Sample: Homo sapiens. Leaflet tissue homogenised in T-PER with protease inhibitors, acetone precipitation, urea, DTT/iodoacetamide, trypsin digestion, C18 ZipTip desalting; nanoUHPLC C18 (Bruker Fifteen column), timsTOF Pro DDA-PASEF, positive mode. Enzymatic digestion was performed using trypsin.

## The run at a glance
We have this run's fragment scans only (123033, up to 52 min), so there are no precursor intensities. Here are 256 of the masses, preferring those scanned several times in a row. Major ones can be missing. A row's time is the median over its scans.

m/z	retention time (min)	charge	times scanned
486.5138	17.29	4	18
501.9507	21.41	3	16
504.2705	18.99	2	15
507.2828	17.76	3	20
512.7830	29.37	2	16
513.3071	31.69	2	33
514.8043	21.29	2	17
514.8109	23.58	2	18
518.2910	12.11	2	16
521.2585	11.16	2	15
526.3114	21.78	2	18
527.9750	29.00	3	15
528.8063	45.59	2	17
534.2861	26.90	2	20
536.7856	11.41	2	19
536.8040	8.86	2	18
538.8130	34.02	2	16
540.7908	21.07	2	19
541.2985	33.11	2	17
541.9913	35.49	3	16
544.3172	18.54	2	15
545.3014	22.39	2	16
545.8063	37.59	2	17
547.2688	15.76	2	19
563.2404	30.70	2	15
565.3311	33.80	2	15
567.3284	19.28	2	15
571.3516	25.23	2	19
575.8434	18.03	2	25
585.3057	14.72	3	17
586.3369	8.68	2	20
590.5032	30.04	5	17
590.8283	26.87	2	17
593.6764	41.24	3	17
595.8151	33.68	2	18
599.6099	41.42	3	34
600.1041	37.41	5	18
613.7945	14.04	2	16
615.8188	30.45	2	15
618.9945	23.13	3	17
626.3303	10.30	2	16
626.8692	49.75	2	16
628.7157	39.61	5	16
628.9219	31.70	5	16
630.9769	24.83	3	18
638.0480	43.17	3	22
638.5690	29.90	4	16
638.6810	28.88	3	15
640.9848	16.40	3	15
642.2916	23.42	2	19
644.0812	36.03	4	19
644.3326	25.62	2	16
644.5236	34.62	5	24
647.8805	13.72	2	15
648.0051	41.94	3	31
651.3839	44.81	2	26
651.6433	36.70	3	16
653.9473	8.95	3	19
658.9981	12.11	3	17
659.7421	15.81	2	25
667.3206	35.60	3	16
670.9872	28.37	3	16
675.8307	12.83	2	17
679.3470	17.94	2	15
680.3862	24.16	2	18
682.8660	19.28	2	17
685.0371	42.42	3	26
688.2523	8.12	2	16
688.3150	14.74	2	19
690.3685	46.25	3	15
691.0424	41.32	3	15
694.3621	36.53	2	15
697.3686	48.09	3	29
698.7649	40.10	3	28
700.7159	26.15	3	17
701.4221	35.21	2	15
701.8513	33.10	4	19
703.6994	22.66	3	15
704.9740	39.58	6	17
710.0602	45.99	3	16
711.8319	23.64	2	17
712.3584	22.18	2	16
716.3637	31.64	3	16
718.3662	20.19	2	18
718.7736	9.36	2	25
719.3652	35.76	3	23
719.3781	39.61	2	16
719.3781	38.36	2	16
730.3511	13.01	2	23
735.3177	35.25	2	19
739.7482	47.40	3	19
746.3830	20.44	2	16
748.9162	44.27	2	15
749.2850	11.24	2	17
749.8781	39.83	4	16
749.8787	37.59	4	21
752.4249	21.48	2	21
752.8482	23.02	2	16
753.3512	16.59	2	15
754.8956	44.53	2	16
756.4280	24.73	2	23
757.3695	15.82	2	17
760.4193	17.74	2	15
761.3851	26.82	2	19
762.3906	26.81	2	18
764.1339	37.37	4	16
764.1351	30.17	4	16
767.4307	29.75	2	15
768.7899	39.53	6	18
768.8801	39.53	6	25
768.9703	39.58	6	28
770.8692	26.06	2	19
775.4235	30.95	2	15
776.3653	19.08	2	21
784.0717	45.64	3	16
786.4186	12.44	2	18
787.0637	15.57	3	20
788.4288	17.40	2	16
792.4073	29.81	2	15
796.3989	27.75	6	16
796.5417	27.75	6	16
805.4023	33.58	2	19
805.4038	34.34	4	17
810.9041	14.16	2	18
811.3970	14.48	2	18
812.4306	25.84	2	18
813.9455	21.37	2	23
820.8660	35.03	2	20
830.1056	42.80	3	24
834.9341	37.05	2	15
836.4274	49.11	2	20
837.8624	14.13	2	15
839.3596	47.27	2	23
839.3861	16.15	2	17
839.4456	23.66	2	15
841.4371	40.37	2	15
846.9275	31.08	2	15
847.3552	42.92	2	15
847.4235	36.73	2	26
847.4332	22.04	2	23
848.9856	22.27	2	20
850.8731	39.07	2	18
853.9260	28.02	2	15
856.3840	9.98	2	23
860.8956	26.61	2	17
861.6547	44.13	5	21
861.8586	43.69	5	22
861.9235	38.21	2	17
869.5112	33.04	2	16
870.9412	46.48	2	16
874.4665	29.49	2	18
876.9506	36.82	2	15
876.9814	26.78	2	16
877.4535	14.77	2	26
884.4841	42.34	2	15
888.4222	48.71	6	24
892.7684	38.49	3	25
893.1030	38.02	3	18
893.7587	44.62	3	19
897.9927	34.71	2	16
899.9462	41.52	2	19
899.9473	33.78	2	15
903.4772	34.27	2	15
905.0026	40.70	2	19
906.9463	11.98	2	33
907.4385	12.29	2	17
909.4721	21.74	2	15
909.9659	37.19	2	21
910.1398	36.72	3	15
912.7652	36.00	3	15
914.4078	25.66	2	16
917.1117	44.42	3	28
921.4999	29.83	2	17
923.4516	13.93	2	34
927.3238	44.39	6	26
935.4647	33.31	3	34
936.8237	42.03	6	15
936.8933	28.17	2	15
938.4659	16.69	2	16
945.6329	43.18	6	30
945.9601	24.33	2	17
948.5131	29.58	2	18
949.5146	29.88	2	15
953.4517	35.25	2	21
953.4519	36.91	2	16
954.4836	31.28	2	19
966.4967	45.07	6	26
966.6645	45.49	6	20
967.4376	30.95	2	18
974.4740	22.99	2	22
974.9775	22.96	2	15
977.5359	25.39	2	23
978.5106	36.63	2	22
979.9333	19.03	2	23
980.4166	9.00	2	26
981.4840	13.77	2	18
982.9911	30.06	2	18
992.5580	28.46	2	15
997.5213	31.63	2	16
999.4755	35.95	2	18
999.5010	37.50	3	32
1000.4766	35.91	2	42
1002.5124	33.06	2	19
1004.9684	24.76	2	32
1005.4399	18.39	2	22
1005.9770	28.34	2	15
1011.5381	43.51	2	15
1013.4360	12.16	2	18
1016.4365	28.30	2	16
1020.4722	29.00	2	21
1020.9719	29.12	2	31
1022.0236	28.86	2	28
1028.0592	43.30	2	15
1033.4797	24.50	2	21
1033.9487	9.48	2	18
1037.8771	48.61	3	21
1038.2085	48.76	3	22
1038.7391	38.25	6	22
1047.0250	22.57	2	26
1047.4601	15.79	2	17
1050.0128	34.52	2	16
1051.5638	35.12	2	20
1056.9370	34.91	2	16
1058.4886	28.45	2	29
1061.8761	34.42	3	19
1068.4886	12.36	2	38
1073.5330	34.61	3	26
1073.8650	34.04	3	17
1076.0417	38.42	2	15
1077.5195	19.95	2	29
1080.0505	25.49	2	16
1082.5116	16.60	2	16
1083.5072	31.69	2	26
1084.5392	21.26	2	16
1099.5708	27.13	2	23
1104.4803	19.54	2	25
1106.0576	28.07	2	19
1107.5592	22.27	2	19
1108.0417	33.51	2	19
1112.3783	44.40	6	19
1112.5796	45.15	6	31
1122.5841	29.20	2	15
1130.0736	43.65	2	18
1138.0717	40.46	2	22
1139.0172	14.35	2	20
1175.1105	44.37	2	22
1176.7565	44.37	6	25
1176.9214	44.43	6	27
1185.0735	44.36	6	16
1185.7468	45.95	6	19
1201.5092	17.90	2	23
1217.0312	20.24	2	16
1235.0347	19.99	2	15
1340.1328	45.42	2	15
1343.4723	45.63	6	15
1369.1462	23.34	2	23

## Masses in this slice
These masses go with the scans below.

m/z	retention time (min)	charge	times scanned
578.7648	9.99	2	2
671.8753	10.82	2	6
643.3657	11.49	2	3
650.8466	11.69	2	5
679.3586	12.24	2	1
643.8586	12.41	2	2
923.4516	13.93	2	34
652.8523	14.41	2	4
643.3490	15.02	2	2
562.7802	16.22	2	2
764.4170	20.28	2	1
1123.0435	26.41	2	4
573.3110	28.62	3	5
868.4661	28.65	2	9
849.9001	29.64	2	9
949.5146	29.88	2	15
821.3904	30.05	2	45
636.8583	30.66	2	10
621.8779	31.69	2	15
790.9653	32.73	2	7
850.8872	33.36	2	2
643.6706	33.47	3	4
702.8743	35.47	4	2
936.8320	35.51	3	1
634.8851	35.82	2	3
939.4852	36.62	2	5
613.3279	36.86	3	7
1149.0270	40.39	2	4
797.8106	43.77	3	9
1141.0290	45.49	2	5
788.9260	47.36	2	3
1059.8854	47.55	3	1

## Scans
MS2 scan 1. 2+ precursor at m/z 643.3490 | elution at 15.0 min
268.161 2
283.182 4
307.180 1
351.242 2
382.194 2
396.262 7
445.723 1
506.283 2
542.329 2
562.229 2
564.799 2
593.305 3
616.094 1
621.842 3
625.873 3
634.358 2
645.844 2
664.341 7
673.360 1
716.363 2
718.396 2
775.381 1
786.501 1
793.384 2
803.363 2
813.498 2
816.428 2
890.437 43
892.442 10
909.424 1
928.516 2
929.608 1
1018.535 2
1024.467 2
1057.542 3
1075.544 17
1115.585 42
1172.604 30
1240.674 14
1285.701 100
Matched peaks:
  593.305 y5
  664.341 y6 +A
  793.384 y7 +E
  890.437 y8 +P
  445.723 y8^2
  1018.535 y9 +K
  1115.585 y10 +P
  396.262 b3 +[Carbamidomethyl]-IPK
  775.381 y7-18
Call: [Carbamidomethyl]-IPKPEASFSPR, probability 0.40 or IPK[Carbamidomethyl]PEASFSPR, probability 0.35
Localization is not certain.

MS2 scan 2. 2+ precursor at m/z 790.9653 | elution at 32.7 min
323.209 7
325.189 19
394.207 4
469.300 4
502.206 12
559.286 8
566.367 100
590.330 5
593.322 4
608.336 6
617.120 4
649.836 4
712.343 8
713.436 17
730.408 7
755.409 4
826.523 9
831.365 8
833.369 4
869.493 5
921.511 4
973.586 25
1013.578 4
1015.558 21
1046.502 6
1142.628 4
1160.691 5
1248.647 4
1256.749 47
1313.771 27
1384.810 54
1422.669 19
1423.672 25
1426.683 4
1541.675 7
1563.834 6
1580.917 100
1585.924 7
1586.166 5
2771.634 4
Matched peaks:
  566.367 y5
  713.436 y6 +F
  826.523 y7 +L
  973.586 y8 +F
  1256.749 y11 +PSV
  1313.771 y12 +G
  1384.810 y13 +A
  325.189 b4
  608.336 b7 +PSV
  755.409 b8 +F
  1015.558 b10 +LF
  590.330 b7-18
  1580.917 precursor
  323.209 int(PPK)
Call: PVAGPSVFLFPPKPK, probability 0.99

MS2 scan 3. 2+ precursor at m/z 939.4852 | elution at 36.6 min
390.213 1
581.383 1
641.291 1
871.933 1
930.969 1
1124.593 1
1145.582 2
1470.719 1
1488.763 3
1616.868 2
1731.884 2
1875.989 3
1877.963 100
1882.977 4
Matched peaks:
  641.291 y5
  1145.582 y9
  1488.763 y12 +PFV
  1616.868 y13 +K
  390.213 b3 +FNK
  1124.593 b9
  1731.884 b14
  1470.719 y12-18
  930.969 precursor-17^2
  1877.963 precursor
Call: FNKPFVFLMIEQNTK and a sodium ion in place of a proton (+21.982 Da), position not fixed by the fragments, probability 0.40

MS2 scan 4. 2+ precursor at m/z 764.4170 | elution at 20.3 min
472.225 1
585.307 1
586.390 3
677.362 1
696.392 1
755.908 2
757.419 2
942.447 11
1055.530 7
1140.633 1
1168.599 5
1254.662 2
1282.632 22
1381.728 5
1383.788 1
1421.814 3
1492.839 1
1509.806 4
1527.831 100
Matched peaks:
  586.390 y5
  942.447 b7
  1055.530 b8 +L
  1168.599 b9 +L
  1282.632 b10 +N
  1381.728 b11 +V
  1254.662 a10
  755.908 precursor-17^2
  1527.831 precursor
Call: HLREYQDLLNVK, probability 0.90

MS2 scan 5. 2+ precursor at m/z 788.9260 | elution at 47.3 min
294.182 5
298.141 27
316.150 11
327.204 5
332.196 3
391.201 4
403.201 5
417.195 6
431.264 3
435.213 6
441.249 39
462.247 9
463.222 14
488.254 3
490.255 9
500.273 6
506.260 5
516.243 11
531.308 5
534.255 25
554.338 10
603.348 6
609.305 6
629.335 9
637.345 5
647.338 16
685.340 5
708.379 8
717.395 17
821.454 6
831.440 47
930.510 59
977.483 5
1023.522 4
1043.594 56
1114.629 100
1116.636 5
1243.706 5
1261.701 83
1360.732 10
Matched peaks:
  294.182 y2 +FK
  441.249 y3 +F
  554.338 y4 +I
  717.395 y5 +Y
  831.440 y6 +N
  930.510 y7 +V
  1043.594 y8 +L
  1114.629 y9 +A
  1261.701 y10 +F
  316.150 b3 +DTV
  463.222 b4 +F
  534.255 b5 +A
  647.338 b6 +L
  1023.522 b9 +VNY
  298.141 b3-18
  516.243 b5-18
  629.335 b6-18
  506.260 a5
  327.204 int(LVN)
  332.196 int(FAL)
  391.201 int(NYI)
  431.264 int(VFAL)
Call: DTVFALVNYIFFK, probability 0.99

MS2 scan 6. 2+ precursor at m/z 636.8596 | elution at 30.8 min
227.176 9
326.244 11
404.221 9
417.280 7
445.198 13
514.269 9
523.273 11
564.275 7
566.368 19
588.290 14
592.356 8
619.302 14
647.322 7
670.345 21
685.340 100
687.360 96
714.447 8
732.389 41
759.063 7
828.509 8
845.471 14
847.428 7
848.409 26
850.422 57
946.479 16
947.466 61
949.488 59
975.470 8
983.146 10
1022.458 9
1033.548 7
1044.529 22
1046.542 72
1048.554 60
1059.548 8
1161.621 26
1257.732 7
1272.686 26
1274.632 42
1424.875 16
Matched peaks: -
Call: no confident match

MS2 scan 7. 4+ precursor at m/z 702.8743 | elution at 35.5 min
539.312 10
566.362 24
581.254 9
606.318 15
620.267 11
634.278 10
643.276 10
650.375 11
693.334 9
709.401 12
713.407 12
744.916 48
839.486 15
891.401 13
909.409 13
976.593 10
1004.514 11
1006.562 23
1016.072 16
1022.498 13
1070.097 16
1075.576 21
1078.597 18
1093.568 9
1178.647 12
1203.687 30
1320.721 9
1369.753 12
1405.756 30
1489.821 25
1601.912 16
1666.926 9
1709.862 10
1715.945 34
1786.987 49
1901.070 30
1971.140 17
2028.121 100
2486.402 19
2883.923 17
Matched peaks:
  1075.576 y9
  1203.687 y10 +K
  709.401 y12^2 +VD
  744.916 y13^2 +A
  1601.912 y14 +I
  1715.945 y15 +N
  1786.987 y16 +A
  1971.140 y18 +AL
  2028.121 y19 +G
  1078.597 y20^2 +Q
  1178.647 y22^2 +EA
  909.409 b9
  1022.498 b10 +L
  1070.097 y20-17^2
  891.401 b9-18
Call: FASFEAQGALANIAVDKANLEIMTKR, probability 0.90

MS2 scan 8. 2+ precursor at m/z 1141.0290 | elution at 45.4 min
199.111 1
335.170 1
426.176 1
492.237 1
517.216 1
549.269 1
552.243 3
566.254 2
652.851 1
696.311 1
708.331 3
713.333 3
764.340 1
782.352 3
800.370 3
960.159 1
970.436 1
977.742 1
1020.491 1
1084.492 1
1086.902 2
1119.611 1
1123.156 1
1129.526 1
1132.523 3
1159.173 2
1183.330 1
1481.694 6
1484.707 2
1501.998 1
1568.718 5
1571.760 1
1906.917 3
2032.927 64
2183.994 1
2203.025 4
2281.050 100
Matched peaks:
  492.237 y4
  1481.694 y13
  1568.718 y14 +S
  2032.927 y18
  566.254 b5
  713.333 b6 +F
  800.370 b7 +S
  782.352 b7-18
  1132.523 precursor-17^2
  2281.050 precursor
  552.243 int(P[Oxidation]GFFS)
Call: TFP[Oxidation]GFFSPMLGEFVSETESR, probability 0.40

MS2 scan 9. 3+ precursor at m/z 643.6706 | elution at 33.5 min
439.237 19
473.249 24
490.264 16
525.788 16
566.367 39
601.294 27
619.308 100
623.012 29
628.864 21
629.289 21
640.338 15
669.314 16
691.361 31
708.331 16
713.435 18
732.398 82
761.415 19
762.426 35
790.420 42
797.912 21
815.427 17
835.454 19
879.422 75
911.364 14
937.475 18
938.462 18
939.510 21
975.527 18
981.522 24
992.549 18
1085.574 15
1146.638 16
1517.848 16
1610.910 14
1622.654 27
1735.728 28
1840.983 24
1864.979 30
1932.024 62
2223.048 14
Matched peaks:
  490.264 y4
  619.308 y5 +E
  732.398 y6 +I
  879.422 y7 +M[Oxidation]
  691.361 b5
  790.420 b6 +V
  937.475 b7 +F
  525.788 b8^2 +L
  601.294 y5-18
  815.427 y7-64
  762.426 a6
Call: [Carbamidomethyl]-FNKPFVFLM[Oxidation]IEQNTK, probability 0.40 or FNK[Carbamidomethyl]PFVFLM[Oxidation]IEQNTK, probability 0.25
Localization is not certain.

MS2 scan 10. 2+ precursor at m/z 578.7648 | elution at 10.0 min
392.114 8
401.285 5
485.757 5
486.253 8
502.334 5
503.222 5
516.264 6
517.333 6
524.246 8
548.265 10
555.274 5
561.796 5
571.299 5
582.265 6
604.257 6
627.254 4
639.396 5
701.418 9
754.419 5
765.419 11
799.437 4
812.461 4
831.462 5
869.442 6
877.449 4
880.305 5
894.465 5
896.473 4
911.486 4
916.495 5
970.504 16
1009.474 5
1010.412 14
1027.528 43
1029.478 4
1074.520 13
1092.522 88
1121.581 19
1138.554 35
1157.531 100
Matched peaks: -
Call: unidentified
Some peaks fit a peptide that may have been co-isolated: GAGTDDHTLIR [z=2] - y3 401.285, y4 502.334, y5 639.396, y6 754.419, y7 869.442

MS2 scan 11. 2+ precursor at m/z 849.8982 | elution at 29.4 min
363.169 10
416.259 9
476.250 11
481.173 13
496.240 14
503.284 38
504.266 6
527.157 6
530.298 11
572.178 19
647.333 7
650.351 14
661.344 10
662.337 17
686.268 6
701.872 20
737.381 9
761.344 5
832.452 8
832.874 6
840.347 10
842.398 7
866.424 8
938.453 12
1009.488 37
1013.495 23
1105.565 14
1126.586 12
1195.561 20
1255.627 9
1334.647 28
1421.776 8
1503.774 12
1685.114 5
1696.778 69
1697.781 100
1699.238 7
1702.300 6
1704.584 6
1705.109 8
Matched peaks:
  416.259 y3 +LQR
  530.298 y4 +N
  661.344 y5 +M
  938.453 y7 +NY
  1009.488 y8 +A
  1195.561 y9 +E[Carbamidomethyl]
  761.344 b7
Call: AGDFLE[Carbamidomethyl]ANYMNLQR, probability 0.35

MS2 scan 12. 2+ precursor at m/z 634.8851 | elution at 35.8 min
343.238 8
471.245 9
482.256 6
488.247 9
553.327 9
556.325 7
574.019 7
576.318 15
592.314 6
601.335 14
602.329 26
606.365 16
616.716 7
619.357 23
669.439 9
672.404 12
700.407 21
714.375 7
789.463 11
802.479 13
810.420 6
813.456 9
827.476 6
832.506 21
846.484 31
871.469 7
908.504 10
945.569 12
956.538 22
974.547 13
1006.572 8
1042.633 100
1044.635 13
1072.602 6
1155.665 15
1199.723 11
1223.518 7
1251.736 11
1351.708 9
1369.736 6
Matched peaks:
  343.238 y3 +PVK
  669.439 y6 +NLV
  832.506 y7 +Y
  945.569 y8 +I
  1042.633 y9 +P
  714.375 b6
  827.476 b7 +L
  556.325 y10-18^2
  1006.572 b9-17
  700.407 int(PIYNLV)
Call: [Delta:H(2)C(2)]-LSPIYNLVPVK, probability 0.85

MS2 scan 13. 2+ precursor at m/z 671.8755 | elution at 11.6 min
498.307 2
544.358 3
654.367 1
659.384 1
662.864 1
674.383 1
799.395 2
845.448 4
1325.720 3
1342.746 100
Matched peaks:
  544.358 y4
  659.384 y5 +D
  845.448 y7 +AD
  498.307 b4
  799.395 b7 +ADD
  662.864 precursor-18^2
  1342.746 precursor
Call: LLRDADDLQKR, probability 0.90

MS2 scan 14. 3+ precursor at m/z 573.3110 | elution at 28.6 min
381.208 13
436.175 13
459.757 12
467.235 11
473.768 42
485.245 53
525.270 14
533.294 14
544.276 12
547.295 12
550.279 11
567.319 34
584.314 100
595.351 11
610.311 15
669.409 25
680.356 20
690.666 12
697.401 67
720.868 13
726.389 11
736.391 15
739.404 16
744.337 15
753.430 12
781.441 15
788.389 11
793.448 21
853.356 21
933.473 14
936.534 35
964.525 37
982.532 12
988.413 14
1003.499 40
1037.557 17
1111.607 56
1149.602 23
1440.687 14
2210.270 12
Matched peaks:
  736.391 y6
  485.245 b4
  584.314 b5 +V
  697.401 b6 +L
  982.532 b9 +TT[Dehydrated]T
  1003.499 y9-18
  467.235 b4-18
  964.525 b9-18
  720.868 b13-18^2
  669.409 a6
Call: NRDVVLTT[Dehydrated]TFVDDIK, probability 0.15 or NRDVVLT[Dehydrated]TTFVDDIK, probability 0.15 or NRDVVLTTT[Dehydrated]FVDDIK, probability 0.15
Localization is not certain.

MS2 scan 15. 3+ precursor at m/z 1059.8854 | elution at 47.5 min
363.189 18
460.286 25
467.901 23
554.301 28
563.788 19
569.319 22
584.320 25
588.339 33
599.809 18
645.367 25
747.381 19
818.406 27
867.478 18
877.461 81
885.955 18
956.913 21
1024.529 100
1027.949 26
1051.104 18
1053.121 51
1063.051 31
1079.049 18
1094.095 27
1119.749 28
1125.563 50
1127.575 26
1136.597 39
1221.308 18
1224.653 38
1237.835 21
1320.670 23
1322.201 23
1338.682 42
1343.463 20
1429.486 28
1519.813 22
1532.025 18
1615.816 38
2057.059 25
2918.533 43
Matched peaks:
  460.286 y4
  588.339 y5 +Q
  645.367 y6 +G
  877.461 y8 +TM
  1024.529 y9 +F
  1125.563 y10 +T
  1224.653 y11 +V
  747.381 b7
  1136.597 b10 +LLY
  1338.682 y23-17^2
  2918.533 y26-18
Call: IQDAGVYLLYSQVLFQDVTFTMGQVVSR, probability 0.90

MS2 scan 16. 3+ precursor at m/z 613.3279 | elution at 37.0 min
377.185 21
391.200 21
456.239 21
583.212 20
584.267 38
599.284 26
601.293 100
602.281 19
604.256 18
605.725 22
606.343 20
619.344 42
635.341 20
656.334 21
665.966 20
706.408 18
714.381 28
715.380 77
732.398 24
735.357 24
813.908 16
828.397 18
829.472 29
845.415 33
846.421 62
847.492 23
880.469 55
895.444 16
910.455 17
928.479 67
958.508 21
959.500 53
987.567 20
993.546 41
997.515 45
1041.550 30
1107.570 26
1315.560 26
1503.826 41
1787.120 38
Matched peaks:
  601.293 y5
  714.381 y6 +I
  845.415 y7 +M
  958.508 y8 +L
  880.469 b7
  993.546 b8 +L
  619.344 b10^2 +MI
  846.421 b14^2
  584.267 y5-17
  828.397 y7-17
  715.380 b6-18
  1107.570 b9-17
Call: FNKPFVFLMIEQNT[Dehydrated]K, probability 0.20 or FNKPFVFLMIE[Dehydrated]QNTK, probability 0.10
Localization is not certain.

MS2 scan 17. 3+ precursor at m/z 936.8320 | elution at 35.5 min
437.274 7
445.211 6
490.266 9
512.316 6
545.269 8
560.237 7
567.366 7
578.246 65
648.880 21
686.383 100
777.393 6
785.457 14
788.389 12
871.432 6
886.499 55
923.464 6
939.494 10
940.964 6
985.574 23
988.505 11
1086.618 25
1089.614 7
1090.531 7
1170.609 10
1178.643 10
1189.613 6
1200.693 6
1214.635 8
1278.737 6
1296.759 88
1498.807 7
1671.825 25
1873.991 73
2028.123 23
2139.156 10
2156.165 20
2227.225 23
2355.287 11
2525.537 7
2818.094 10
Matched peaks:
  2028.123 y19
  2156.165 y20 +Q
  2227.225 y21 +A
  1178.643 y22^2 +E
  2139.156 y20-17
Call: FASFEAQGALANIAVDKANLEIMTKR, probability 0.60
Probable second peptide in the scan: LFDSDPITVTVPVEVSR [z=2] - b5 578.246, y6 686.383, y7 785.457, y8 886.499, y9 985.574, b9 988.505, y10 1086.618, y12 1296.759, y14 1498.807

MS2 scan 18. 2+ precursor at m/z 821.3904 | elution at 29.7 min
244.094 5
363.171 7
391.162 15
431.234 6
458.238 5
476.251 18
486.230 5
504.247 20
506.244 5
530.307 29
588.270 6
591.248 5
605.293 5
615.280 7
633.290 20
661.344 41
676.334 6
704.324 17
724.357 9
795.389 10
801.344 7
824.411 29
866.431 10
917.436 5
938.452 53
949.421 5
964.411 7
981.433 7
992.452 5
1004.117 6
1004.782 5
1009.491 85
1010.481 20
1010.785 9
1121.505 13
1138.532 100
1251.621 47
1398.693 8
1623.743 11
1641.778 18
Matched peaks:
  530.307 y4
  661.344 y5 +M
  824.411 y6 +Y
  938.452 y7 +N
  1009.491 y8 +A
  1138.532 y9 +E
  1251.621 y10 +L
  1398.693 y11 +F
  244.094 b3 +AGD
  391.162 b4 +F
  504.247 b5 +L
  633.290 b6 +E
  704.324 b7 +A
  981.433 b9 +NY
  1121.505 y9-17
  486.230 b5-18
  615.280 b6-18
  801.344 b8-17
  964.411 b9-17
  476.251 a5
  605.293 a6
  676.334 a7
  1641.778 precursor
Call: AGDFLEANYMNLQR, probability 0.99

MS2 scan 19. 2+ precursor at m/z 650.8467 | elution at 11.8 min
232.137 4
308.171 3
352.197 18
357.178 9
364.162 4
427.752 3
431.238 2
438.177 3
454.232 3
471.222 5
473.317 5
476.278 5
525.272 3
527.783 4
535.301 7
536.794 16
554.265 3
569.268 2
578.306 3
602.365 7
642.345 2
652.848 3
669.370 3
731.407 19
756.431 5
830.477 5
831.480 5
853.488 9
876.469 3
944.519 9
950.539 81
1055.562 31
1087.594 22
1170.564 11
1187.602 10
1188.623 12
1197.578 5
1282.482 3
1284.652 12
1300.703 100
Matched peaks:
  473.317 y4
  602.365 y5 +E
  731.407 y6 +E
  830.477 y7 +V
  944.519 y8 +N
  536.794 y9^2 +Q
  1187.602 y10 +D
  357.178 b3 +IDQ
  471.222 b4 +N
  1055.562 y9-17
  527.783 y9-18^2
Call: IDQNVEELKGR, probability 0.99

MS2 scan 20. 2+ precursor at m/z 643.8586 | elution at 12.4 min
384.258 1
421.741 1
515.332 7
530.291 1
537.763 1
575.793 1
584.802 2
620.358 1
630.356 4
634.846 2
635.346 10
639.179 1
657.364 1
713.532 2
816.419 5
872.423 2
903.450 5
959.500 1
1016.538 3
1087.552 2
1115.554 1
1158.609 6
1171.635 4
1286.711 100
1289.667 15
Matched peaks:
  515.332 y5
  630.356 y6 +N[Deamidated]
  816.419 y8 +GE
  903.450 y9 +S
  1016.538 y10 +I
  1158.609 y12 +AA
  384.258 b4
  657.364 b7 +SGE
  634.846 precursor-18^2
  635.346 precursor-17^2
  1286.711 precursor
Call: KAAISGEN[Deamidated]AGLVR, probability 0.98

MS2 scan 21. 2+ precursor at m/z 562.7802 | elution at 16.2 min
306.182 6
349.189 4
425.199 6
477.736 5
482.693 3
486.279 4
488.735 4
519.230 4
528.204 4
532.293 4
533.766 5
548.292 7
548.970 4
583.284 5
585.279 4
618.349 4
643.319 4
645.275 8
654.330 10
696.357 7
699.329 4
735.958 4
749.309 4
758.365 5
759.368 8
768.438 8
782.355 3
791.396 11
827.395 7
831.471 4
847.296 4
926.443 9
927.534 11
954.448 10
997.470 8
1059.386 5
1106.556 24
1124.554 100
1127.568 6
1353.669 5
Matched peaks:
  349.189 y3 +AMK
  583.284 y5 +FS
  654.330 y6 +A
  791.396 y7 +H
  954.448 y8 +Y
  477.736 y8^2
  758.365 b6-18
  306.182 a2
  1124.554 precursor
Call: [Carbamidomethyl]-LYHAFSAMK, probability 0.85

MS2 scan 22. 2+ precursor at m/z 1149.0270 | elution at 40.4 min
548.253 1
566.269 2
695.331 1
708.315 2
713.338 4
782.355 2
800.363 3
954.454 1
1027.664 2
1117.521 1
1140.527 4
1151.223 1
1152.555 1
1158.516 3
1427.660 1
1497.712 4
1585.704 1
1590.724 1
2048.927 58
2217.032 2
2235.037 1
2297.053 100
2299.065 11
Matched peaks:
  708.315 y6
  954.454 y8 +FV
  1140.527 y10 +GE
  1497.712 y13 +PM[Oxidation]L
  2048.927 y18
  566.269 b5
  713.338 b6 +F
  800.363 b7 +S
  548.253 b5-18
  695.331 b6-18
  782.355 b7-18
  2297.053 precursor
Call: TFP[Oxidation]GFFSPM[Oxidation]LGEFVSETESR, probability 0.35 or TFP[Oxidation]GFFSP[Oxidation]MLGEFVSETESR, probability 0.05
Localization is not certain.

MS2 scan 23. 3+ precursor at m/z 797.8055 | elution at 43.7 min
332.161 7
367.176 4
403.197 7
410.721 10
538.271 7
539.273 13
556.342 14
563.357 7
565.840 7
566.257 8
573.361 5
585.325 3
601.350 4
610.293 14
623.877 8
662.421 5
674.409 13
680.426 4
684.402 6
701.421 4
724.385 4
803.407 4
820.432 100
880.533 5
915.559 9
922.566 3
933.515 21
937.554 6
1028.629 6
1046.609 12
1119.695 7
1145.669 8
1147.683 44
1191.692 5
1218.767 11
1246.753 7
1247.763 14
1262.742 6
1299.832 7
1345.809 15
Matched peaks:
  610.293 y6
  820.432 y8 +PL
  410.721 y8^2
  933.515 y9 +L
  1046.609 y10 +L
  1145.669 y11 +V
  556.342 b5
  684.402 b6 +Q
  880.533 b8 +PV
  937.554 b9 +G
  1147.683 b11 +PL
  1246.753 b12 +V
  623.877 b12^2
  1345.809 b13 +V
  803.407 y8-17
  565.840 b11-17^2
  1119.695 a11
  563.357 int(PVGPLV)
Call: KSQLVQPVGPLVVLLPLAGGYSR, probability 0.90

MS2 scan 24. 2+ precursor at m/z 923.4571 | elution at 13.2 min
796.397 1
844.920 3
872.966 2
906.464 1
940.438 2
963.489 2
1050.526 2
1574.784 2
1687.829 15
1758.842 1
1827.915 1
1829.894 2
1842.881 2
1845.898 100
Matched peaks:
  906.464 y10
  963.489 y11 +G
  1050.526 y12 +S
  1574.784 y18
  1687.829 y19 +P[Oxidation]
  940.438 b11
  1845.898 precursor
Call: TGP[Oxidation]P[Oxidation]GPSGISGPP[Oxidation]GPP[Oxidation]GPAGK, probability 0.25

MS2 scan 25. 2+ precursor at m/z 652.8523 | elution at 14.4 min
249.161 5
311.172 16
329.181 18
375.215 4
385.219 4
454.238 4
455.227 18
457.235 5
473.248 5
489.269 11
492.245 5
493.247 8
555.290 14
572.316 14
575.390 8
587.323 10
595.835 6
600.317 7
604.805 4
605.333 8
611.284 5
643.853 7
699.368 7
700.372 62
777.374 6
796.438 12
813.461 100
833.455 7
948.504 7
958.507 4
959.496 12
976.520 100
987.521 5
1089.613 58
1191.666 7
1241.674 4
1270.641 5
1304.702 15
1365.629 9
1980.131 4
Matched peaks:
  489.269 y4
  572.316 y5 +T[Dehydrated]
  700.372 y6 +Q
  813.461 y7 +L
  976.520 y8 +Y
  1089.613 y9 +L
  595.835 y10^2 +T
  329.181 b3 +NTL
  492.245 b4 +Y
  605.333 b5 +L
  555.290 y5-17
  796.438 y7-17
  958.507 y8-18
  959.496 y8-17
  311.172 b3-18
  587.323 b5-18
  643.853 precursor-18^2
  1304.702 precursor
Call: NTLYLQT[Dehydrated]NSLR, probability 0.60 or NTLYLQTNS[Dehydrated]LR, probability 0.30
Localization is not certain.

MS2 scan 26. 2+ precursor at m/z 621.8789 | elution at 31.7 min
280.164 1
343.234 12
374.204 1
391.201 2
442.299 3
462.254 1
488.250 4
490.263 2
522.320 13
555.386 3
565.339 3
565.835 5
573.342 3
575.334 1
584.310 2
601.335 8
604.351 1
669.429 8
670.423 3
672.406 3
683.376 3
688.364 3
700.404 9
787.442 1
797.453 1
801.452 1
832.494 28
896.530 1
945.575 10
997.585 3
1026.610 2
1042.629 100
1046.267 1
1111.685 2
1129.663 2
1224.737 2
Relative to scan 12, the neutral mass is about 26.01 Da lighter. Shared peaks include scan 12's y3, y6, y7, y8 and y9. Moved by the same mass: that scan's b6 to 688.364, b7 to 801.452.
Matched peaks:
  343.234 y3 +PVK
  442.299 y4 +V
  555.386 y5 +L
  669.429 y6 +N
  832.494 y7 +Y
  945.575 y8 +I
  1042.629 y9 +P
  1129.663 y10 +S
  565.339 y10^2
  688.364 b6
  801.452 b7 +L
  280.164 b3-18
  488.250 int(PIYN)
  490.263 int(YNLV)
  601.335 int(PIYNL)
  700.404 int(PIYNLV)
Call: LSPIYNLVPVK, probability 0.99

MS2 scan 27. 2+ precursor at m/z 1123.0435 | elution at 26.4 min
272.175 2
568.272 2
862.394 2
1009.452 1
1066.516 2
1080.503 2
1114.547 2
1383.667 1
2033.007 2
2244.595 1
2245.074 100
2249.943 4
Matched peaks:
  272.175 y2 +PR
  862.394 y8
  1009.452 y9 +F
  1080.503 y10 +A
  568.272 b6
  1066.516 b11
  1383.667 b14 +VAF
  1114.547 precursor-17^2
  2245.074 precursor
Call: NPLGEGPVSNTVAFSTESADPR, probability 0.90

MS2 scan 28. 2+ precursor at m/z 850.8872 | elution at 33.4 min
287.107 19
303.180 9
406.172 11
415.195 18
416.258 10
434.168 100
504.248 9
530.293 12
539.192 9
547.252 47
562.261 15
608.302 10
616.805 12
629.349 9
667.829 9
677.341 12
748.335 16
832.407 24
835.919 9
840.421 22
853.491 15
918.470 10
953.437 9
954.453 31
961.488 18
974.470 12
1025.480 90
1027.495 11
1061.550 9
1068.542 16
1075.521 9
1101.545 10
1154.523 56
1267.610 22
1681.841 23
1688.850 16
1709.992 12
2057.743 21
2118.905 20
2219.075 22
Matched peaks:
  303.180 y2 +QR
  416.258 y3 +L
  677.341 y5 +M[Oxidation]N
  954.453 y7 +NY
  1025.480 y8 +A
  1154.523 y9 +E
  1267.610 y10 +L
  434.168 b4
  547.252 b5 +L
  961.488 y8-64
  406.172 a4
  539.192 int(NYM[Oxidation]N)
Call: [Carbamyl]-AGDFLEANYM[Oxidation]NLQR, probability 0.90

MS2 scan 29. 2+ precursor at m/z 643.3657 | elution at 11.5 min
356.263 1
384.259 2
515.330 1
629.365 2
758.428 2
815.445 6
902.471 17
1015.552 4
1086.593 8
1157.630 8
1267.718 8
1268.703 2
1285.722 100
Against scan 20, this peptide measures about 0.99 Da lighter. Shared peaks include that scan's b4 and y5. Moved by the same mass: that scan's y6 to 629.365, y8 to 815.445, y9 to 902.471, y10 to 1015.552, y12 to 1157.630.
Matched peaks:
  515.330 y5
  629.365 y6 +N
  758.428 y7 +E
  815.445 y8 +G
  902.471 y9 +S
  1015.552 y10 +I
  1086.593 y11 +A
  1157.630 y12 +A
  384.259 b4
  1285.722 precursor
Call: KAAISGENAGLVR, probability 0.99

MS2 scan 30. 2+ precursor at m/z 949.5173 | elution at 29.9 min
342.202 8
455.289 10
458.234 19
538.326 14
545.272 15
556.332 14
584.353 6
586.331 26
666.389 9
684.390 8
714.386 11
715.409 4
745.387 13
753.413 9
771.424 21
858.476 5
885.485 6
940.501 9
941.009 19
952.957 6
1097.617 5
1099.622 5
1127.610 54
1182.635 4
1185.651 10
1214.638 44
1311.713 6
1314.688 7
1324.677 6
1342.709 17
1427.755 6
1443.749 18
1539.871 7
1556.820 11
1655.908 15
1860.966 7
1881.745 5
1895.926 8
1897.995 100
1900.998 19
Matched peaks:
  714.386 y6
  1127.610 y9 +KER
  1655.908 y14
  771.424 b7
  1342.709 b12
  753.413 b7-18
  940.501 precursor-18^2
  941.009 precursor-17^2
Call: LEQSTIVKERGTVYFK, probability 0.90

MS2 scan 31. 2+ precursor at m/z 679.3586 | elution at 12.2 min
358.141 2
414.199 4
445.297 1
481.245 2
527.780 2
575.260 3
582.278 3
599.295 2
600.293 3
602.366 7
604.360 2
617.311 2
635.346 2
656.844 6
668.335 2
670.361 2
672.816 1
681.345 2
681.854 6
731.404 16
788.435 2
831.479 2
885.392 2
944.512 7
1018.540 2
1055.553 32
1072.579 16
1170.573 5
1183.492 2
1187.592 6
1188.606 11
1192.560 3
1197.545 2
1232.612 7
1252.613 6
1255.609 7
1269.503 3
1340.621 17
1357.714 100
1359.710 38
Relative to scan 19, this peptide measures about 57.02 Da heavier. Recurring here: that scan's y5, y6, y8 and y10. Shifted by that mass: that scan's b3 to 414.199.
Matched peaks:
  602.366 y5
  731.404 y6 +E
  944.512 y8 +NV
  1072.579 y9 +Q
  1187.592 y10 +D
  414.199 b3 +[Carbamidomethyl]-IDQ
  885.392 b7
  1055.553 y9-17
  527.780 y9-18^2
  1170.573 y10-17
  670.361 precursor-18^2
  1357.714 precursor
Call: [Carbamidomethyl]-IDQNVEELKGR, probability 0.85

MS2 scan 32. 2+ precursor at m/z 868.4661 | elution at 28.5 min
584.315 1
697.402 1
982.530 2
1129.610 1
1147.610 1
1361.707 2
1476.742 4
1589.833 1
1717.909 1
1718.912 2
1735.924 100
Matched peaks:
  584.315 b5
  697.402 b6 +L
  1147.610 b10
  1361.707 b12 +VD
  1476.742 b13 +D
  1589.833 b14 +I
  982.530 b9-18
  1129.610 b10-18
  1735.924 precursor
Call: NRDVVLTTTFVDDIK, probability 0.90

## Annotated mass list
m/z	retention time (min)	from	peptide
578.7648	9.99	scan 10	unknown
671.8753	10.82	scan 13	LLRDADDLQKR
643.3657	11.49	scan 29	KAAISGENAGLVR
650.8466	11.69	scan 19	IDQNVEELKGR
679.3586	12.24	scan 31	[Carbamidomethyl]-IDQNVEELKGR
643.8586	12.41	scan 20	KAAISGEN[Deamidated]AGLVR
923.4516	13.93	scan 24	TGP[Oxidation]P[Oxidation]GPSGISGPP[Oxidation]GPP[Oxidation]GPAGK (only a guess)
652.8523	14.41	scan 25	NTLYLQT[Dehydrated]NSLR (site uncertain)
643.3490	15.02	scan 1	[Carbamidomethyl]-IPKPEASFSPR (only a guess)
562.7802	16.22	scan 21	[Carbamidomethyl]-LYHAFSAMK
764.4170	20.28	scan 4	HLREYQDLLNVK
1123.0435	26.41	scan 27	NPLGEGPVSNTVAFSTESADPR
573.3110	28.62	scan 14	NRDVVLTT[Dehydrated]TFVDDIK (only a guess)
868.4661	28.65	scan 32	NRDVVLTTTFVDDIK
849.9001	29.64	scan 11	AGDFLE[Carbamidomethyl]ANYMNLQR (only a guess)
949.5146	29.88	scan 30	LEQSTIVKERGTVYFK
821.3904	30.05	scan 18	AGDFLEANYMNLQR
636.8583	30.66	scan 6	unknown
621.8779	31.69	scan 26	LSPIYNLVPVK
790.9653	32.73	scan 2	PVAGPSVFLFPPKPK
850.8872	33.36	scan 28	[Carbamyl]-AGDFLEANYM[Oxidation]NLQR
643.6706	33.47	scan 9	[Carbamidomethyl]-FNKPFVFLM[Oxidation]IEQNTK (only a guess)
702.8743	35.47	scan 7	FASFEAQGALANIAVDKANLEIMTKR
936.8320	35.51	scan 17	FASFEAQGALANIAVDKANLEIMTKR (uncertain)
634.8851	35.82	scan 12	[Delta:H(2)C(2)]-LSPIYNLVPVK
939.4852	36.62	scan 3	FNKPFVFLMIEQNTK and a sodium ion in place of a proton (+21.982 Da), position not fixed by the fragments (only a guess)
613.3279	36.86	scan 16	FNKPFVFLMIEQNT[Dehydrated]K (only a guess)
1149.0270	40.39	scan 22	TFP[Oxidation]GFFSPM[Oxidation]LGEFVSETESR (only a guess)
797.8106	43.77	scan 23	KSQLVQPVGPLVVLLPLAGGYSR
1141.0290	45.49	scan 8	TFP[Oxidation]GFFSPMLGEFVSETESR (only a guess)
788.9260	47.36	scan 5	DTVFALVNYIFFK
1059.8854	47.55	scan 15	IQDAGVYLLYSQVLFQDVTFTMGQVVSR